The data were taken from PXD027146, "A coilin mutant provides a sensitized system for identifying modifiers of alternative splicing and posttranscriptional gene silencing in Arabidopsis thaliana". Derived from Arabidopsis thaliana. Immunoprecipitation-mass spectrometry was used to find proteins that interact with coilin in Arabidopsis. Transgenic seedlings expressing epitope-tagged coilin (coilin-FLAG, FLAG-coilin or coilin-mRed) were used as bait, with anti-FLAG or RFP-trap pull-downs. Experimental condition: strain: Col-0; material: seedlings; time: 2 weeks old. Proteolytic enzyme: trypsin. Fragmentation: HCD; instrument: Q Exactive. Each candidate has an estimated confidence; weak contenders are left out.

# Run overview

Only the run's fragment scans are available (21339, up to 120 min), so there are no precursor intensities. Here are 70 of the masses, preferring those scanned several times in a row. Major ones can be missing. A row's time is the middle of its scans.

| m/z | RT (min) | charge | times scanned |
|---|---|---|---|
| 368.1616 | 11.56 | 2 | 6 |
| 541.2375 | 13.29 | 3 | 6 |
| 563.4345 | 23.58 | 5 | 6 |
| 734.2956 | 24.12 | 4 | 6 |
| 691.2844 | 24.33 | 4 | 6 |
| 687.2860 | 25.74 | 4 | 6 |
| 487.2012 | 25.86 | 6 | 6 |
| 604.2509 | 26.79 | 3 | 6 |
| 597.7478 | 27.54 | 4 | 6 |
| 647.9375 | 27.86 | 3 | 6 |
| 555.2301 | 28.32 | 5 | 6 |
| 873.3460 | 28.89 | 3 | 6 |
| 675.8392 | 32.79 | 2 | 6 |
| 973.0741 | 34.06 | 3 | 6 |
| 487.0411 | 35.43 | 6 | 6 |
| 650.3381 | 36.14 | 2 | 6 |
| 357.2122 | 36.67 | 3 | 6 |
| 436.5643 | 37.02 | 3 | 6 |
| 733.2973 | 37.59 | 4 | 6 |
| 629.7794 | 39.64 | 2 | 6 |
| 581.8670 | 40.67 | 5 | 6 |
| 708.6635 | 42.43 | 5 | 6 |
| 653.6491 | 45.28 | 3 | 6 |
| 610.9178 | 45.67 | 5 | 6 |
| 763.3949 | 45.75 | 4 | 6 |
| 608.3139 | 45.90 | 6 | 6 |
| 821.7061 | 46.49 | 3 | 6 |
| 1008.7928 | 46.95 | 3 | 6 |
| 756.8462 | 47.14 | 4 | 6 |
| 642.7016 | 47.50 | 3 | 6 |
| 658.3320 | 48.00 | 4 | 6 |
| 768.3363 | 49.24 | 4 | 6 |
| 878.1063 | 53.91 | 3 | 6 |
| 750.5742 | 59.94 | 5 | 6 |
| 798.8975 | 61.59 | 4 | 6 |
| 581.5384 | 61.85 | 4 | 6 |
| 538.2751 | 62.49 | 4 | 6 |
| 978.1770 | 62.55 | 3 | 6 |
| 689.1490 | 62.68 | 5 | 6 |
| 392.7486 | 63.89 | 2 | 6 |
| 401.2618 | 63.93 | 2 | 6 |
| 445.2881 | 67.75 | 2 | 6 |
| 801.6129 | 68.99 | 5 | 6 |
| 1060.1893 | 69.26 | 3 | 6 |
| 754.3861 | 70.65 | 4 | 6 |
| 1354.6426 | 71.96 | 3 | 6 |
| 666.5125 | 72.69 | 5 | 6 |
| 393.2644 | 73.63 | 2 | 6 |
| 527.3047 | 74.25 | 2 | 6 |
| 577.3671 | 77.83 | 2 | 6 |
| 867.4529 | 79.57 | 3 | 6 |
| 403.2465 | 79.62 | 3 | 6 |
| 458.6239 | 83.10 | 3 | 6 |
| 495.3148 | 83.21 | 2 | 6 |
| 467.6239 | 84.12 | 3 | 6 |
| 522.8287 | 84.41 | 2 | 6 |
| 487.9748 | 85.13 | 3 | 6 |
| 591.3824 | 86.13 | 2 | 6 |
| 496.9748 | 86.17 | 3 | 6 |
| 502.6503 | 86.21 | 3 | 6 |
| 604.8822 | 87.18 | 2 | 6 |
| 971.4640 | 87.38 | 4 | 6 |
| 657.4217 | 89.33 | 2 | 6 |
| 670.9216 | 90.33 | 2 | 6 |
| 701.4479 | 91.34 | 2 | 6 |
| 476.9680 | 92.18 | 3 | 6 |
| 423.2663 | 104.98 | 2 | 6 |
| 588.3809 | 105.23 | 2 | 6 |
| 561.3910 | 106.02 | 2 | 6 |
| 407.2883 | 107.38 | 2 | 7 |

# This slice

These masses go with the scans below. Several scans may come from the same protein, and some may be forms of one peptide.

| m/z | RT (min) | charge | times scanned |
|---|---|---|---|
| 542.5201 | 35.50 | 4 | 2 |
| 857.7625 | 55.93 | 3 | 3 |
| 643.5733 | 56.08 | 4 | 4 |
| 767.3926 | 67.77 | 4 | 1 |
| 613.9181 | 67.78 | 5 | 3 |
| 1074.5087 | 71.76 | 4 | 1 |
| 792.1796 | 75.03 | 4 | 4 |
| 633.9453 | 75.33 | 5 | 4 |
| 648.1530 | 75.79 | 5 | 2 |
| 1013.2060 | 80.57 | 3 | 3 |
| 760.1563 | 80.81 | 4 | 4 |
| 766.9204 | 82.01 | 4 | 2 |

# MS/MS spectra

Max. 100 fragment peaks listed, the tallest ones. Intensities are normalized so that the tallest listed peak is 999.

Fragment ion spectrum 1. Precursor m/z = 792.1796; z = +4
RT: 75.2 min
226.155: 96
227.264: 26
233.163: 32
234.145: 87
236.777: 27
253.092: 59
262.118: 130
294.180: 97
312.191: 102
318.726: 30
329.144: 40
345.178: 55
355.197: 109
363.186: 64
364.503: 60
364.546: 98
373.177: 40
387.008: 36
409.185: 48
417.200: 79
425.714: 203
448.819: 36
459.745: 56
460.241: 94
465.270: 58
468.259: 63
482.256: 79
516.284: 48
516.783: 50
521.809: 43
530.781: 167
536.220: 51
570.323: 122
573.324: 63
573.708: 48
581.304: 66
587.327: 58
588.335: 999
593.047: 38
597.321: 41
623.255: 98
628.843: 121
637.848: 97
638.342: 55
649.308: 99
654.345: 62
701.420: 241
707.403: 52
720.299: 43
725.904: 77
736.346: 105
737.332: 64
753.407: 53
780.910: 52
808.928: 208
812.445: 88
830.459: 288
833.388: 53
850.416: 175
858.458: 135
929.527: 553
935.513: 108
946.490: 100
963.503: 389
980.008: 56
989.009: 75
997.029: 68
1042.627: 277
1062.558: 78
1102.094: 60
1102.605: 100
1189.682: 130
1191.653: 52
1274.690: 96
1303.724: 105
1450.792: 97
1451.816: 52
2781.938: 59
Sequences that fit:
#1 KVSPWHDIPLTLGDGVFNFIVEIPKESK | high, 99%
Source protein: Soluble inorganic pyrophosphatase 6, chloroplastic (PPA6, Q9LXC9)
Marked peaks: 588.335 y5, 929.527 y8, 963.503 b8, 830.459 y7, 1042.627 y9, 701.420 y6, 808.928 b15²⁺, 425.714 b7²⁺, 850.416 b7, 530.781 b9²⁺, 858.458 b16²⁺, 262.118 internal FN, 1189.682 y10, 570.323 y5-H2O, 628.843 b11-H2O²⁺, 355.197 internal PKE, 935.513 a8, 1303.724 y11, 312.191 internal PLT, 946.490 b8-NH3, 649.308 internal PWHDI, 294.180 internal PLT-H2O, 1450.792 y12, 637.848 b11²⁺, 226.155 internal PK, 1274.690 b11, 812.445 y7-H2O, 234.145 y2, 482.256 b8²⁺, 417.200 b7-NH3²⁺, 1062.558 b19²⁺, 725.904 y12²⁺, 989.009 b18²⁺, 997.029 y18²⁺, 581.304 b5-NH3, 363.186 y3, 1102.094 y20²⁺, 253.092 internal HD, 465.270 y8²⁺, 587.327 b10²⁺, 980.008 b18-H2O²⁺, 345.178 y3-H2O, 833.388 b7-NH3, 409.185 internal FNF, 521.809 y9²⁺, 597.321 internal PLTLGD, 329.144 internal GDGV

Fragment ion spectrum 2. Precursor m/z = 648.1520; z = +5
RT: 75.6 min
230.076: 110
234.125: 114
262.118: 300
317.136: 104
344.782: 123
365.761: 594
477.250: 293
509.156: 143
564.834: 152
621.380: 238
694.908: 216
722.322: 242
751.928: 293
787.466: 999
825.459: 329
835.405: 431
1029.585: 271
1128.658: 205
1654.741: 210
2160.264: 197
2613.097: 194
Sequences that fit:
#1 VSPWHDIPLTLGDGVFNFIVEIPKESKAK | fairly high, 90%
Source protein: Soluble inorganic pyrophosphatase 6, chloroplastic (PPA6, Q9LXC9)
Marked peaks: 787.466 y7, 835.405 b7, 825.459 y14²⁺, 262.118 internal FN, 751.928 y13²⁺, 1029.585 y9, 722.322 b6, 621.380 y11²⁺, 694.908 y12²⁺, 1128.658 y10, 564.834 y10²⁺, 230.076 internal GDG

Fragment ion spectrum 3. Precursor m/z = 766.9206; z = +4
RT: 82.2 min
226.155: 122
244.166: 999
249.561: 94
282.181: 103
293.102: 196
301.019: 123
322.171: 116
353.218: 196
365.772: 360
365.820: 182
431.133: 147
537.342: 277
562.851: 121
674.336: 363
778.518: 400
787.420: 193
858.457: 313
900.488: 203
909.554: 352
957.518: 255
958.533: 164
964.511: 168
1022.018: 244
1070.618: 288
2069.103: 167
Sequences that fit:
#1 IKPLAALAMIDEGELDWKIVAISLDDPK | fairly high, 90%
Source protein: Soluble inorganic pyrophosphatase 6, chloroplastic (PPA6, Q9LXC9)
Marked peaks: 244.166 y2, 778.518 b8, 674.336 y6, 909.554 b9, 858.457 y8, 1070.618 y10, 537.342 internal PLAALA, 957.518 y9, 1022.018 y18²⁺, 353.218 internal PLAA, 787.420 y7, 964.511 y17²⁺, 226.155 y2-H2O, 282.181 internal PLA

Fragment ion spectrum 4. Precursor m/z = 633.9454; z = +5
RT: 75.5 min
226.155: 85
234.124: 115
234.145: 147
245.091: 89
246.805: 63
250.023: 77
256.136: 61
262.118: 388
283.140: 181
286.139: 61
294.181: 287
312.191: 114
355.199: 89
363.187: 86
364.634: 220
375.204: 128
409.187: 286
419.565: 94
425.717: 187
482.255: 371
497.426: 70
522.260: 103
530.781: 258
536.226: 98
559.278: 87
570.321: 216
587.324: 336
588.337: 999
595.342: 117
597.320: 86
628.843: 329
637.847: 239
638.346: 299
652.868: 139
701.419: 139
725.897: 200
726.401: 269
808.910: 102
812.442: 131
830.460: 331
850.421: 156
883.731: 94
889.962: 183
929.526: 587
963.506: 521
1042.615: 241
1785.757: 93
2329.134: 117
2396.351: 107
The same neutral mass as scan 1, at another charge and at about the same time. Recurring here: scan 1's y2, y3, y5, y6, y7, y8, y9 and y12²⁺.
Sequences that fit:
#1 KVSPWHDIPLTLGDGVFNFIVEIPKESK | high, 99%
Source protein: Soluble inorganic pyrophosphatase 6, chloroplastic (PPA6, Q9LXC9)
Marked peaks: 588.337 y5, 929.526 y8, 963.506 b8, 262.118 internal FN, 482.255 b8²⁺, 587.324 b10²⁺, 830.460 y7, 628.843 b11-H2O²⁺, 638.346 b11²⁺ M+1, 294.181 internal PLT-H2O, 409.187 internal FNF, 726.401 y12²⁺ M+1, 530.781 b9²⁺, 1042.615 y9, 637.847 b11²⁺, 570.321 y5-H2O, 725.897 y12²⁺, 425.717 b7²⁺, 889.962 y16²⁺, 850.421 b7, 234.145 y2, 701.419 y6, 812.442 y7-H2O, 375.204 internal NFI, 595.342 y10²⁺, 234.124 internal FN-CO, 312.191 internal PLT, 536.226 internal PWHD, 355.199 internal PKE, 597.320 internal PLTLGD, 363.187 y3, 226.155 internal PK, 286.139 internal LGD

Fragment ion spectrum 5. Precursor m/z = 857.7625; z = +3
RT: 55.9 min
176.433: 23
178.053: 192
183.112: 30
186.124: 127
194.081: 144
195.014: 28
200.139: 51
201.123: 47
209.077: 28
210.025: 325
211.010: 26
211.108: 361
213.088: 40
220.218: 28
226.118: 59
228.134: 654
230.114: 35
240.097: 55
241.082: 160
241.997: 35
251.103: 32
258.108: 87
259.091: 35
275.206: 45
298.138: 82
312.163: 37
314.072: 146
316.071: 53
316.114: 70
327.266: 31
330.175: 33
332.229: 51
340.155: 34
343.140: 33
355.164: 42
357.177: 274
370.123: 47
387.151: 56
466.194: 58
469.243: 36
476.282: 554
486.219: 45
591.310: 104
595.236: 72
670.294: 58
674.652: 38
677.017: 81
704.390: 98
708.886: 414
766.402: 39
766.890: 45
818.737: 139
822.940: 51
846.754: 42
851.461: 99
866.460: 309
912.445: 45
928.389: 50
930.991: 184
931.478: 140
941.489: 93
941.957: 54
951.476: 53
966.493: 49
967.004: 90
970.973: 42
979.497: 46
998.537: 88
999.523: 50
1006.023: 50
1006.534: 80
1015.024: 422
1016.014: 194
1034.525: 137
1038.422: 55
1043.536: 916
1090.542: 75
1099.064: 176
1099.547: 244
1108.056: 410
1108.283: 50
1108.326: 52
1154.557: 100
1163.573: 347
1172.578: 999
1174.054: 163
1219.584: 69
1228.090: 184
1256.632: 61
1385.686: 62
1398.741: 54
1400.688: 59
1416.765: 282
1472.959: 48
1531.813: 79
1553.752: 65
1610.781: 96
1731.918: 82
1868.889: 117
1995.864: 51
Sequences that fit:
#1 VQEEGPAESLDYRVFFLDGSGKK | high, 99%
Source protein: Soluble inorganic pyrophosphatase 6, chloroplastic (PPA6, Q9LXC9)
Marked peaks: 1172.578 y21²⁺, 1043.536 y19²⁺, 228.134 b2, 476.282 y5, 1015.024 y18²⁺, 708.886 y12²⁺, 1108.056 y20²⁺, 211.108 b2-NH3, 1163.573 y21-H2O²⁺, 866.460 y15²⁺, 1416.765 y12, 357.177 b3, 1099.547 y20-NH3²⁺, 1228.090 y22-NH3²⁺, 241.082 internal EE-H2O, 1034.525 y19-H2O²⁺, 186.124 internal GK, 591.310 y6, 851.461 y8, 704.390 y7, 998.537 y9, 258.108 internal QE, 1731.918 y15, 298.138 internal PAE, 1006.534 y18-H2O²⁺ M+1, 316.114 internal EEG, 226.118 internal GPA, 387.151 internal QEE, 240.097 internal QE-H2O, 1398.741 y12-H2O, 332.229 y3, 200.139 a2, 822.940 y14²⁺, 1006.023 y18-H2O²⁺, 966.493 y17²⁺, 201.123 internal SL, 486.219 b4, 275.206 y2, 355.164 internal EGPA, 766.402 y13²⁺, 230.114 internal QE-CO, 259.091 internal EE, 340.155 b3-NH3, 330.175 internal GSGK, 183.112 internal SL-H2O

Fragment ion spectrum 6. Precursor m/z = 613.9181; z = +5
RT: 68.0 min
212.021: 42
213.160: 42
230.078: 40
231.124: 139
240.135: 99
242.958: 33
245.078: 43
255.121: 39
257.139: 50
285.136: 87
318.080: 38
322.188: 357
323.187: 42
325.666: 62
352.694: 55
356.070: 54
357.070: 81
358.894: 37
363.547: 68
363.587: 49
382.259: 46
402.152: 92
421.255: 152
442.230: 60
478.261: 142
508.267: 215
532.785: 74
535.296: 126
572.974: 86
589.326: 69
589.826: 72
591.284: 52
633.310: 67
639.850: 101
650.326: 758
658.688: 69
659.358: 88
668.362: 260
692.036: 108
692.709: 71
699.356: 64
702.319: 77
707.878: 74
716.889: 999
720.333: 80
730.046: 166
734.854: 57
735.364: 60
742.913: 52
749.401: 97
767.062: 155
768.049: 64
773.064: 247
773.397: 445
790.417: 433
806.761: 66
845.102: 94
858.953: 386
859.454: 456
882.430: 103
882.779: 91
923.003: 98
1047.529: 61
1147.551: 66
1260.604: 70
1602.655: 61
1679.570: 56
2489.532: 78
Sequences that fit:
#1 AHLVNDVEDVEKHFPGTLTAIRDWFR | high, 98%
Source protein: Soluble inorganic pyrophosphatase 6, chloroplastic (PPA6, Q9LXC9)
Marked peaks: 716.889 y12²⁺, 650.326 b6, 859.454 y14²⁺ M+1, 773.397 y19³⁺ M+1, 790.417 y13²⁺, 858.953 y14²⁺, 322.188 b3, 668.362 y11²⁺, 773.064 y19³⁺, 508.267 y3, 730.046 y18³⁺, 421.255 b4, 478.261 y12³⁺, 535.296 b5, 882.430 y22³⁺, 639.850 y10²⁺, 923.003 y15²⁺, 749.401 b7, 659.358 y11-H2O²⁺, 285.136 internal HF, 572.974 y14³⁺, 707.878 y12-H2O²⁺, 532.785 y8²⁺, 589.826 y9²⁺ M+1, 589.326 y9²⁺, 658.688 y16³⁺, 325.666 b6²⁺, 1047.529 y8-NH3, 735.364 b13-NH3²⁺, 442.230 internal LVND, 734.854 b13-H2O²⁺, 257.139 internal HF-CO, 245.078 internal ED, 213.160 internal LV, 230.078 internal ND

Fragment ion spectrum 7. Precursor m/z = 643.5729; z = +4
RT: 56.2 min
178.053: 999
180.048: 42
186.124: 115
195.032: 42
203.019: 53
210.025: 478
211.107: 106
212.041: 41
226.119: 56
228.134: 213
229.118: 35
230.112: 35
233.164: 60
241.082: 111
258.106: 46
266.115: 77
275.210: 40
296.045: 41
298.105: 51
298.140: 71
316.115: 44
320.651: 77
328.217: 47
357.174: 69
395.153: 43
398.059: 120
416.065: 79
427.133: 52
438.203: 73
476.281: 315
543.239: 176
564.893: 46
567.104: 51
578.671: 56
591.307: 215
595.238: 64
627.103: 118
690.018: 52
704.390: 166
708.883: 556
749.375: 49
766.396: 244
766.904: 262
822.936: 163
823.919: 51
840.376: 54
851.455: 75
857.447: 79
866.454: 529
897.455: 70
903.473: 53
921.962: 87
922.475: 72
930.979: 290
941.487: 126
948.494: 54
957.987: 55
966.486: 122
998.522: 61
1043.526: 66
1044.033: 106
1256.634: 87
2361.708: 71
Same neutral mass as scan 5, at another charge and at about the same time. The peaks in common include scan 5's y8, y9, y12²⁺, y13²⁺, y14²⁺, y15²⁺, y17²⁺ and y19²⁺.
Sequences that fit:
#1 VQEEGPAESLDYRVFFLDGSGKK | high, 99%
Source protein: Soluble inorganic pyrophosphatase 6, chloroplastic (PPA6, Q9LXC9)
Marked peaks: 708.883 y12²⁺, 866.454 y15²⁺, 476.281 y5, 930.979 y16²⁺, 766.904 y13²⁺ M+1, 766.396 y13²⁺, 591.307 y6, 228.134 b2, 543.239 b5, 704.390 y7, 822.936 y14²⁺, 966.486 y17²⁺, 186.124 internal GK, 211.107 b2-NH3, 1044.033 y19²⁺ M+1, 921.962 y16-H2O²⁺, 857.447 y15-H2O²⁺, 851.455 y8, 922.475 y16-NH3²⁺, 298.140 internal PAE, 357.174 b3, 1043.526 y19²⁺, 998.522 y9, 226.119 internal GPA, 957.987 y17-NH3²⁺, 840.376 b8, 258.106 internal QE, 316.115 internal EEG, 275.210 y2, 230.112 internal QE-CO, 229.118 internal LD

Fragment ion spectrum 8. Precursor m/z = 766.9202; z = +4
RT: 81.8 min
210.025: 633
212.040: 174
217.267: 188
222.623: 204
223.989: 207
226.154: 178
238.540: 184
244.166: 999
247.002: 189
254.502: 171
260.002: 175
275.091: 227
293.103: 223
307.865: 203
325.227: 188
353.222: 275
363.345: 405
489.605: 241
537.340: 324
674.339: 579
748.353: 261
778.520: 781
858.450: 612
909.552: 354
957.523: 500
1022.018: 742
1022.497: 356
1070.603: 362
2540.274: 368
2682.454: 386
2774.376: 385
The same precursor as scan 3 and at about the same time. Recurring here: that scan's b8, b9, y2, y6, y8, y9, y10 and y18²⁺.
Sequences that fit:
#1 IKPLAALAMIDEGELDWKIVAISLDDPK | fairly high, 90%
Source protein: Soluble inorganic pyrophosphatase 6, chloroplastic (PPA6, Q9LXC9)
Marked peaks: 244.166 y2, 778.520 b8, 1022.018 y18²⁺, 858.450 y8, 674.339 y6, 957.523 y9, 1070.603 y10, 909.552 b9, 537.340 internal PLAALA, 226.154 y2-H2O

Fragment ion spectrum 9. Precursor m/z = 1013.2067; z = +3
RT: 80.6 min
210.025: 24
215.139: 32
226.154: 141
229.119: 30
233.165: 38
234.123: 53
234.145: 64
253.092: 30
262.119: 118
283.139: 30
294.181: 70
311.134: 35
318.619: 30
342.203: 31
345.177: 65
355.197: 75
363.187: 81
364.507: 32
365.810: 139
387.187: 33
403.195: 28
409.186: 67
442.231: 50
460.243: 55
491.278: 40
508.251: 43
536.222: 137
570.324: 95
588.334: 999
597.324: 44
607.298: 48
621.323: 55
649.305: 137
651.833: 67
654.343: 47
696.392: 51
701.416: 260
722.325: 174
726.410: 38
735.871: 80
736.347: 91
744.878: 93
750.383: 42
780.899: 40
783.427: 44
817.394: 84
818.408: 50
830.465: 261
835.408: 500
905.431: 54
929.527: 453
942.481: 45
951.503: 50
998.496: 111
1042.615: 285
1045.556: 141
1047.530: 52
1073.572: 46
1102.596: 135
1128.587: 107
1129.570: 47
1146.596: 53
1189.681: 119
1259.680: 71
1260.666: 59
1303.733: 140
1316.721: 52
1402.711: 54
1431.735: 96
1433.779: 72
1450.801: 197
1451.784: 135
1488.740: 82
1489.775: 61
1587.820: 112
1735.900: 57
Relative to scan 1, the neutral mass is about 128.09 Da lighter. Recurring here: that scan's y5, y6, y7, y8, y9, y10, y11 and y12. Shifted by that mass, divided by the ion's charge: scan 1's b7 to 722.325 (b6 here), b8 to 835.408 (b7 here), b11 to 1146.596 (b10 here), b15²⁺ to 744.878 (b14²⁺ here), b19²⁺ to 998.496 (b18²⁺ here).
Sequences that fit:
#1 VSPWHDIPLTLGDGVFNFIVEIPKESK | high, 99%
Source protein: Soluble inorganic pyrophosphatase 6, chloroplastic (PPA6, Q9LXC9)
Marked peaks: 588.334 y5, 835.408 b7, 929.527 y8, 1042.615 y9, 830.465 y7, 701.416 y6, 1450.801 y12, 722.325 b6, 226.154 internal PK, 1045.556 b9, 1303.733 y11, 536.222 internal PWHD, 649.305 internal PWHDI, 1189.681 y10, 262.119 internal FN, 1587.820 b15, 998.496 b18²⁺, 1128.587 b10-H2O, 1431.735 b13, 570.324 y5-H2O, 744.878 b14²⁺, 817.394 b7-H2O, 1488.740 b14, 363.187 y3, 735.871 b14-H2O²⁺, 355.197 internal PKE, 1433.779 y12-NH3, 1259.680 b11, 409.186 internal FNF, 345.177 y3-H2O, 234.145 y2, 1402.711 b25²⁺, 1146.596 b10, 234.123 internal FN-CO, 1316.721 b12, 442.231 internal PKES, 607.298 b5, 597.324 internal PLTLGD, 508.251 internal VFNF, 491.278 y4, 387.187 internal TLGD, 215.139 internal LT, 342.203 y6-H2O²⁺, 229.119 internal DI, 253.092 internal HD

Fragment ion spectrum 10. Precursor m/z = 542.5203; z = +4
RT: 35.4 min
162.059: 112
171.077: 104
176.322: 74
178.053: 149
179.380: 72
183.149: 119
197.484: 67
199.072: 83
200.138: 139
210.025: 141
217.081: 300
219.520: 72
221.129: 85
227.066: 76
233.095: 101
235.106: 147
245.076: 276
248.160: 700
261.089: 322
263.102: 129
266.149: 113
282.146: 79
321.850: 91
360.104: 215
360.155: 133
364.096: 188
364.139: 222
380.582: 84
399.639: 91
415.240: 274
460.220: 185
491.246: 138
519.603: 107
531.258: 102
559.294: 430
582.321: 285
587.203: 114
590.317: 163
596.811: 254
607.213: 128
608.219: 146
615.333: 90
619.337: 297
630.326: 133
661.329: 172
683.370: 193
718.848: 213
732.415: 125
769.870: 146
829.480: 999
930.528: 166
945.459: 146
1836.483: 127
Sequences that fit:
#1 AKMEVATDEDFTPIKQDTK | high, 99%
Source protein: Soluble inorganic pyrophosphatase 6, chloroplastic (PPA6, Q9LXC9)
Marked peaks: 829.480 y7, 248.160 y2, 559.294 b5, 261.089 internal ME, 217.081 internal TD, 619.337 y5, 582.321 internal PIKQD, 245.076 internal DE, 415.240 y7²⁺, 596.811 y10²⁺, 360.104 internal DED, 718.848 y12²⁺, 683.370 internal PIKQDT, 460.220 b4, 661.329 y11²⁺, 930.528 y8, 235.106 internal DF-CO, 200.138 b2, 491.246 y4, 630.326 b6, 360.155 internal MEV, 263.102 internal DF, 732.415 y6, 233.095 internal ME-CO, 199.072 internal TD-H2O, 227.066 internal DE-H2O

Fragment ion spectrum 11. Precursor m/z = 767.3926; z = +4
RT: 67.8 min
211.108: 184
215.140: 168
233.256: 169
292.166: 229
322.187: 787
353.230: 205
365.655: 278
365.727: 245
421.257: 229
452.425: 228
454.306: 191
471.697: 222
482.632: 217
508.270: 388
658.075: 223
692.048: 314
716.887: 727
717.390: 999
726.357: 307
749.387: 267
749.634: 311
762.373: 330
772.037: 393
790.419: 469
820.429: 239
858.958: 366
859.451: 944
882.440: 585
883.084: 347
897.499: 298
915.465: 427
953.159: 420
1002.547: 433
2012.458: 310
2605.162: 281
Sequences that fit:
#1 AHLVNDVEDVEKHFPGTLTAIRDWFR isolated at M+1 | very low, 25%
#2 AHLVN[Deamidated]DVEDVEKHFPGTLTAIRDWFR | very low, 10%
#3 other | medium, 65%
Source protein: Soluble inorganic pyrophosphatase 6, chloroplastic (PPA6, Q9LXC9), if the peptide is right
Marked peaks (best match): 717.390 y12²⁺ M+1, 322.187 b3, 716.887 y12²⁺, 882.440 y22³⁺, 790.419 y13²⁺, 915.465 b24³⁺, 953.159 y24³⁺, 508.270 y3, 858.958 y14²⁺, 762.373 y5-NH3, 749.387 b7, 421.257 b4

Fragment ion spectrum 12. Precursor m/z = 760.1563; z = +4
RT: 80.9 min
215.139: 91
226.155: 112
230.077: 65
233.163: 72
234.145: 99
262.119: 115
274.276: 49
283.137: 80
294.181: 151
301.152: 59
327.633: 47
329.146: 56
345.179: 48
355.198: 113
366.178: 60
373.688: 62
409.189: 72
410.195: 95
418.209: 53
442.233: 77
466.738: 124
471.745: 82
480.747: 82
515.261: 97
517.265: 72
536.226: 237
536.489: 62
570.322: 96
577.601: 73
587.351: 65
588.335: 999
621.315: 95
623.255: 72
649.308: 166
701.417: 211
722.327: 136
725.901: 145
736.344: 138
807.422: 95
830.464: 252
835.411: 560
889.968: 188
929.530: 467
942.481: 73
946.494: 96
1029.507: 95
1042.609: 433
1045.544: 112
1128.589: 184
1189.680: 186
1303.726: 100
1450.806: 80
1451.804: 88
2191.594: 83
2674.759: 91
The same neutral mass as scan 9, in a different charge state and at about the same time. Recurring here: scan 9's y5, y6, y7, y8, y9, y10, y11 and y12.
Sequences that fit:
#1 VSPWHDIPLTLGDGVFNFIVEIPKESK | high, 99%
Source protein: Soluble inorganic pyrophosphatase 6, chloroplastic (PPA6, Q9LXC9)
Marked peaks: 588.335 y5, 835.411 b7, 929.530 y8, 1042.609 y9, 830.464 y7, 536.226 internal PWHD, 701.417 y6, 889.968 y16²⁺, 1189.680 y10, 1128.589 b10-H2O, 649.308 internal PWHDI, 725.901 y12²⁺, 722.327 b6, 466.738 b8²⁺, 262.119 internal FN, 355.198 internal PKE, 1045.544 b9, 226.155 internal PK, 1303.726 y11, 234.145 y2, 570.322 y5-H2O, 215.139 internal LT, 1451.804 y12 M+1, 1450.806 y12, 442.233 internal PKES, 409.189 internal FNF, 230.077 internal GDG, 366.178 internal HDI, 329.146 internal GDGV, 418.209 b7²⁺, 345.179 y3-H2O

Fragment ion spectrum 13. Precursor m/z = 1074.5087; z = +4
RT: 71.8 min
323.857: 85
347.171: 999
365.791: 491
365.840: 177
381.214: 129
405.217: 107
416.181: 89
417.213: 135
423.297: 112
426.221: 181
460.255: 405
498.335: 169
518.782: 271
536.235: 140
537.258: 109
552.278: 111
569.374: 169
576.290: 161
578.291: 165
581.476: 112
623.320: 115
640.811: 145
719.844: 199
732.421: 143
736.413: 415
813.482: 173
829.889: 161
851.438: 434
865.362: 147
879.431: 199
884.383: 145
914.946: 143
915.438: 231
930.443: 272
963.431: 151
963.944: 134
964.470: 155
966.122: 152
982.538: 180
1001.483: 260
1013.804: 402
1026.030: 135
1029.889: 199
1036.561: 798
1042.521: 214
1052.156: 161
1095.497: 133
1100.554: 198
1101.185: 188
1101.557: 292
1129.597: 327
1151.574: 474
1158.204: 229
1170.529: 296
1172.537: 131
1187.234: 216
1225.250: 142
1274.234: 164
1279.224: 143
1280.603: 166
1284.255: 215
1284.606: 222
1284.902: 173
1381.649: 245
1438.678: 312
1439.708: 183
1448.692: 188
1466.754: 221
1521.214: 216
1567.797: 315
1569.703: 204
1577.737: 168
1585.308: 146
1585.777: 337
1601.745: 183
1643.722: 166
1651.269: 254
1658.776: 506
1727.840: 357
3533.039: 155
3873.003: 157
Sequences that fit:
#1 AFQLYDSGIFDGSC[Carbamidomethyl]GTQLDHGVVAVGYGTENGKDYWIVR | low, 60%
#2 other | low, 40%
Source protein: Cysteine proteinase RD21A (RD21A, P43297), if the peptide is right
Marked peaks: 347.171 b3, 1036.561 y8, 851.438 y6, 736.413 y5, 460.255 b4, 1438.678 y26-H2O²⁺, 1101.557 y20-H2O²⁺, 518.782 y8²⁺, 426.221 y6²⁺, 865.362 b8-NH3, 417.213 y6-H2O²⁺, 623.320 b5, 552.278 internal FQLY

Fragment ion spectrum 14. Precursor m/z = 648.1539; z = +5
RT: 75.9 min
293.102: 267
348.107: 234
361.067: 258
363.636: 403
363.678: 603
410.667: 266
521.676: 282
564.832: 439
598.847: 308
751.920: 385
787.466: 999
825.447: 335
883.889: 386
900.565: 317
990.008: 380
The same precursor as scan 2 and at about the same time. Recurring here: scan 2's y7, y10²⁺ and y13²⁺.
Sequences that fit:
#1 VSPWHDIPLTLGDGVFNFIVEIPKESKAK | low, 60%
#2 other | low, 40%
Source protein: Soluble inorganic pyrophosphatase 6, chloroplastic (PPA6, Q9LXC9), if the peptide is right
Marked peaks: 787.466 y7, 564.832 y10²⁺, 751.920 y13²⁺, 990.008 b18-NH3²⁺, 900.565 y8

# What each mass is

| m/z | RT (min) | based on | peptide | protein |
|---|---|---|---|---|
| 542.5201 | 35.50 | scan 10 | AKMEVATDEDFTPIKQDTK | PPA6 |
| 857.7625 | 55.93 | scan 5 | VQEEGPAESLDYRVFFLDGSGKK | PPA6 |
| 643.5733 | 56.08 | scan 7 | VQEEGPAESLDYRVFFLDGSGKK | PPA6 |
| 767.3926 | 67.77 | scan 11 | AHLVNDVEDVEKHFPGTLTAIRDWFR isolated at M+1 (only a guess) | PPA6, if the peptide is right |
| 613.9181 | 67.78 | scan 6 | AHLVNDVEDVEKHFPGTLTAIRDWFR | PPA6 |
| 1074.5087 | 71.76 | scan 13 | AFQLYDSGIFDGSC[Carbamidomethyl]GTQLDHGVVAVGYGTENGKDYWIVR (uncertain) | RD21A, if the peptide is right |
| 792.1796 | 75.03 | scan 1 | KVSPWHDIPLTLGDGVFNFIVEIPKESK | PPA6 |
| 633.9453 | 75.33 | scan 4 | KVSPWHDIPLTLGDGVFNFIVEIPKESK | PPA6 |
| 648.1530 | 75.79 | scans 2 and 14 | VSPWHDIPLTLGDGVFNFIVEIPKESKAK | PPA6 |
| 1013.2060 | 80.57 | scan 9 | VSPWHDIPLTLGDGVFNFIVEIPKESK | PPA6 |
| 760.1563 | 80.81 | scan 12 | VSPWHDIPLTLGDGVFNFIVEIPKESK | PPA6 |
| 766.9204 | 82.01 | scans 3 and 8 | IKPLAALAMIDEGELDWKIVAISLDDPK | PPA6 |

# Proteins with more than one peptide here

- Scans 1, 2, 3, 4, 5, 6, 7, 8, 9, 10 and 12: 7 peptides of Soluble inorganic pyrophosphatase 6, chloroplastic (PPA6, Q9LXC9). These scans cover residues 67-135 and 195-248 of its 300 residues. Scans 11 and 14 may belong here too.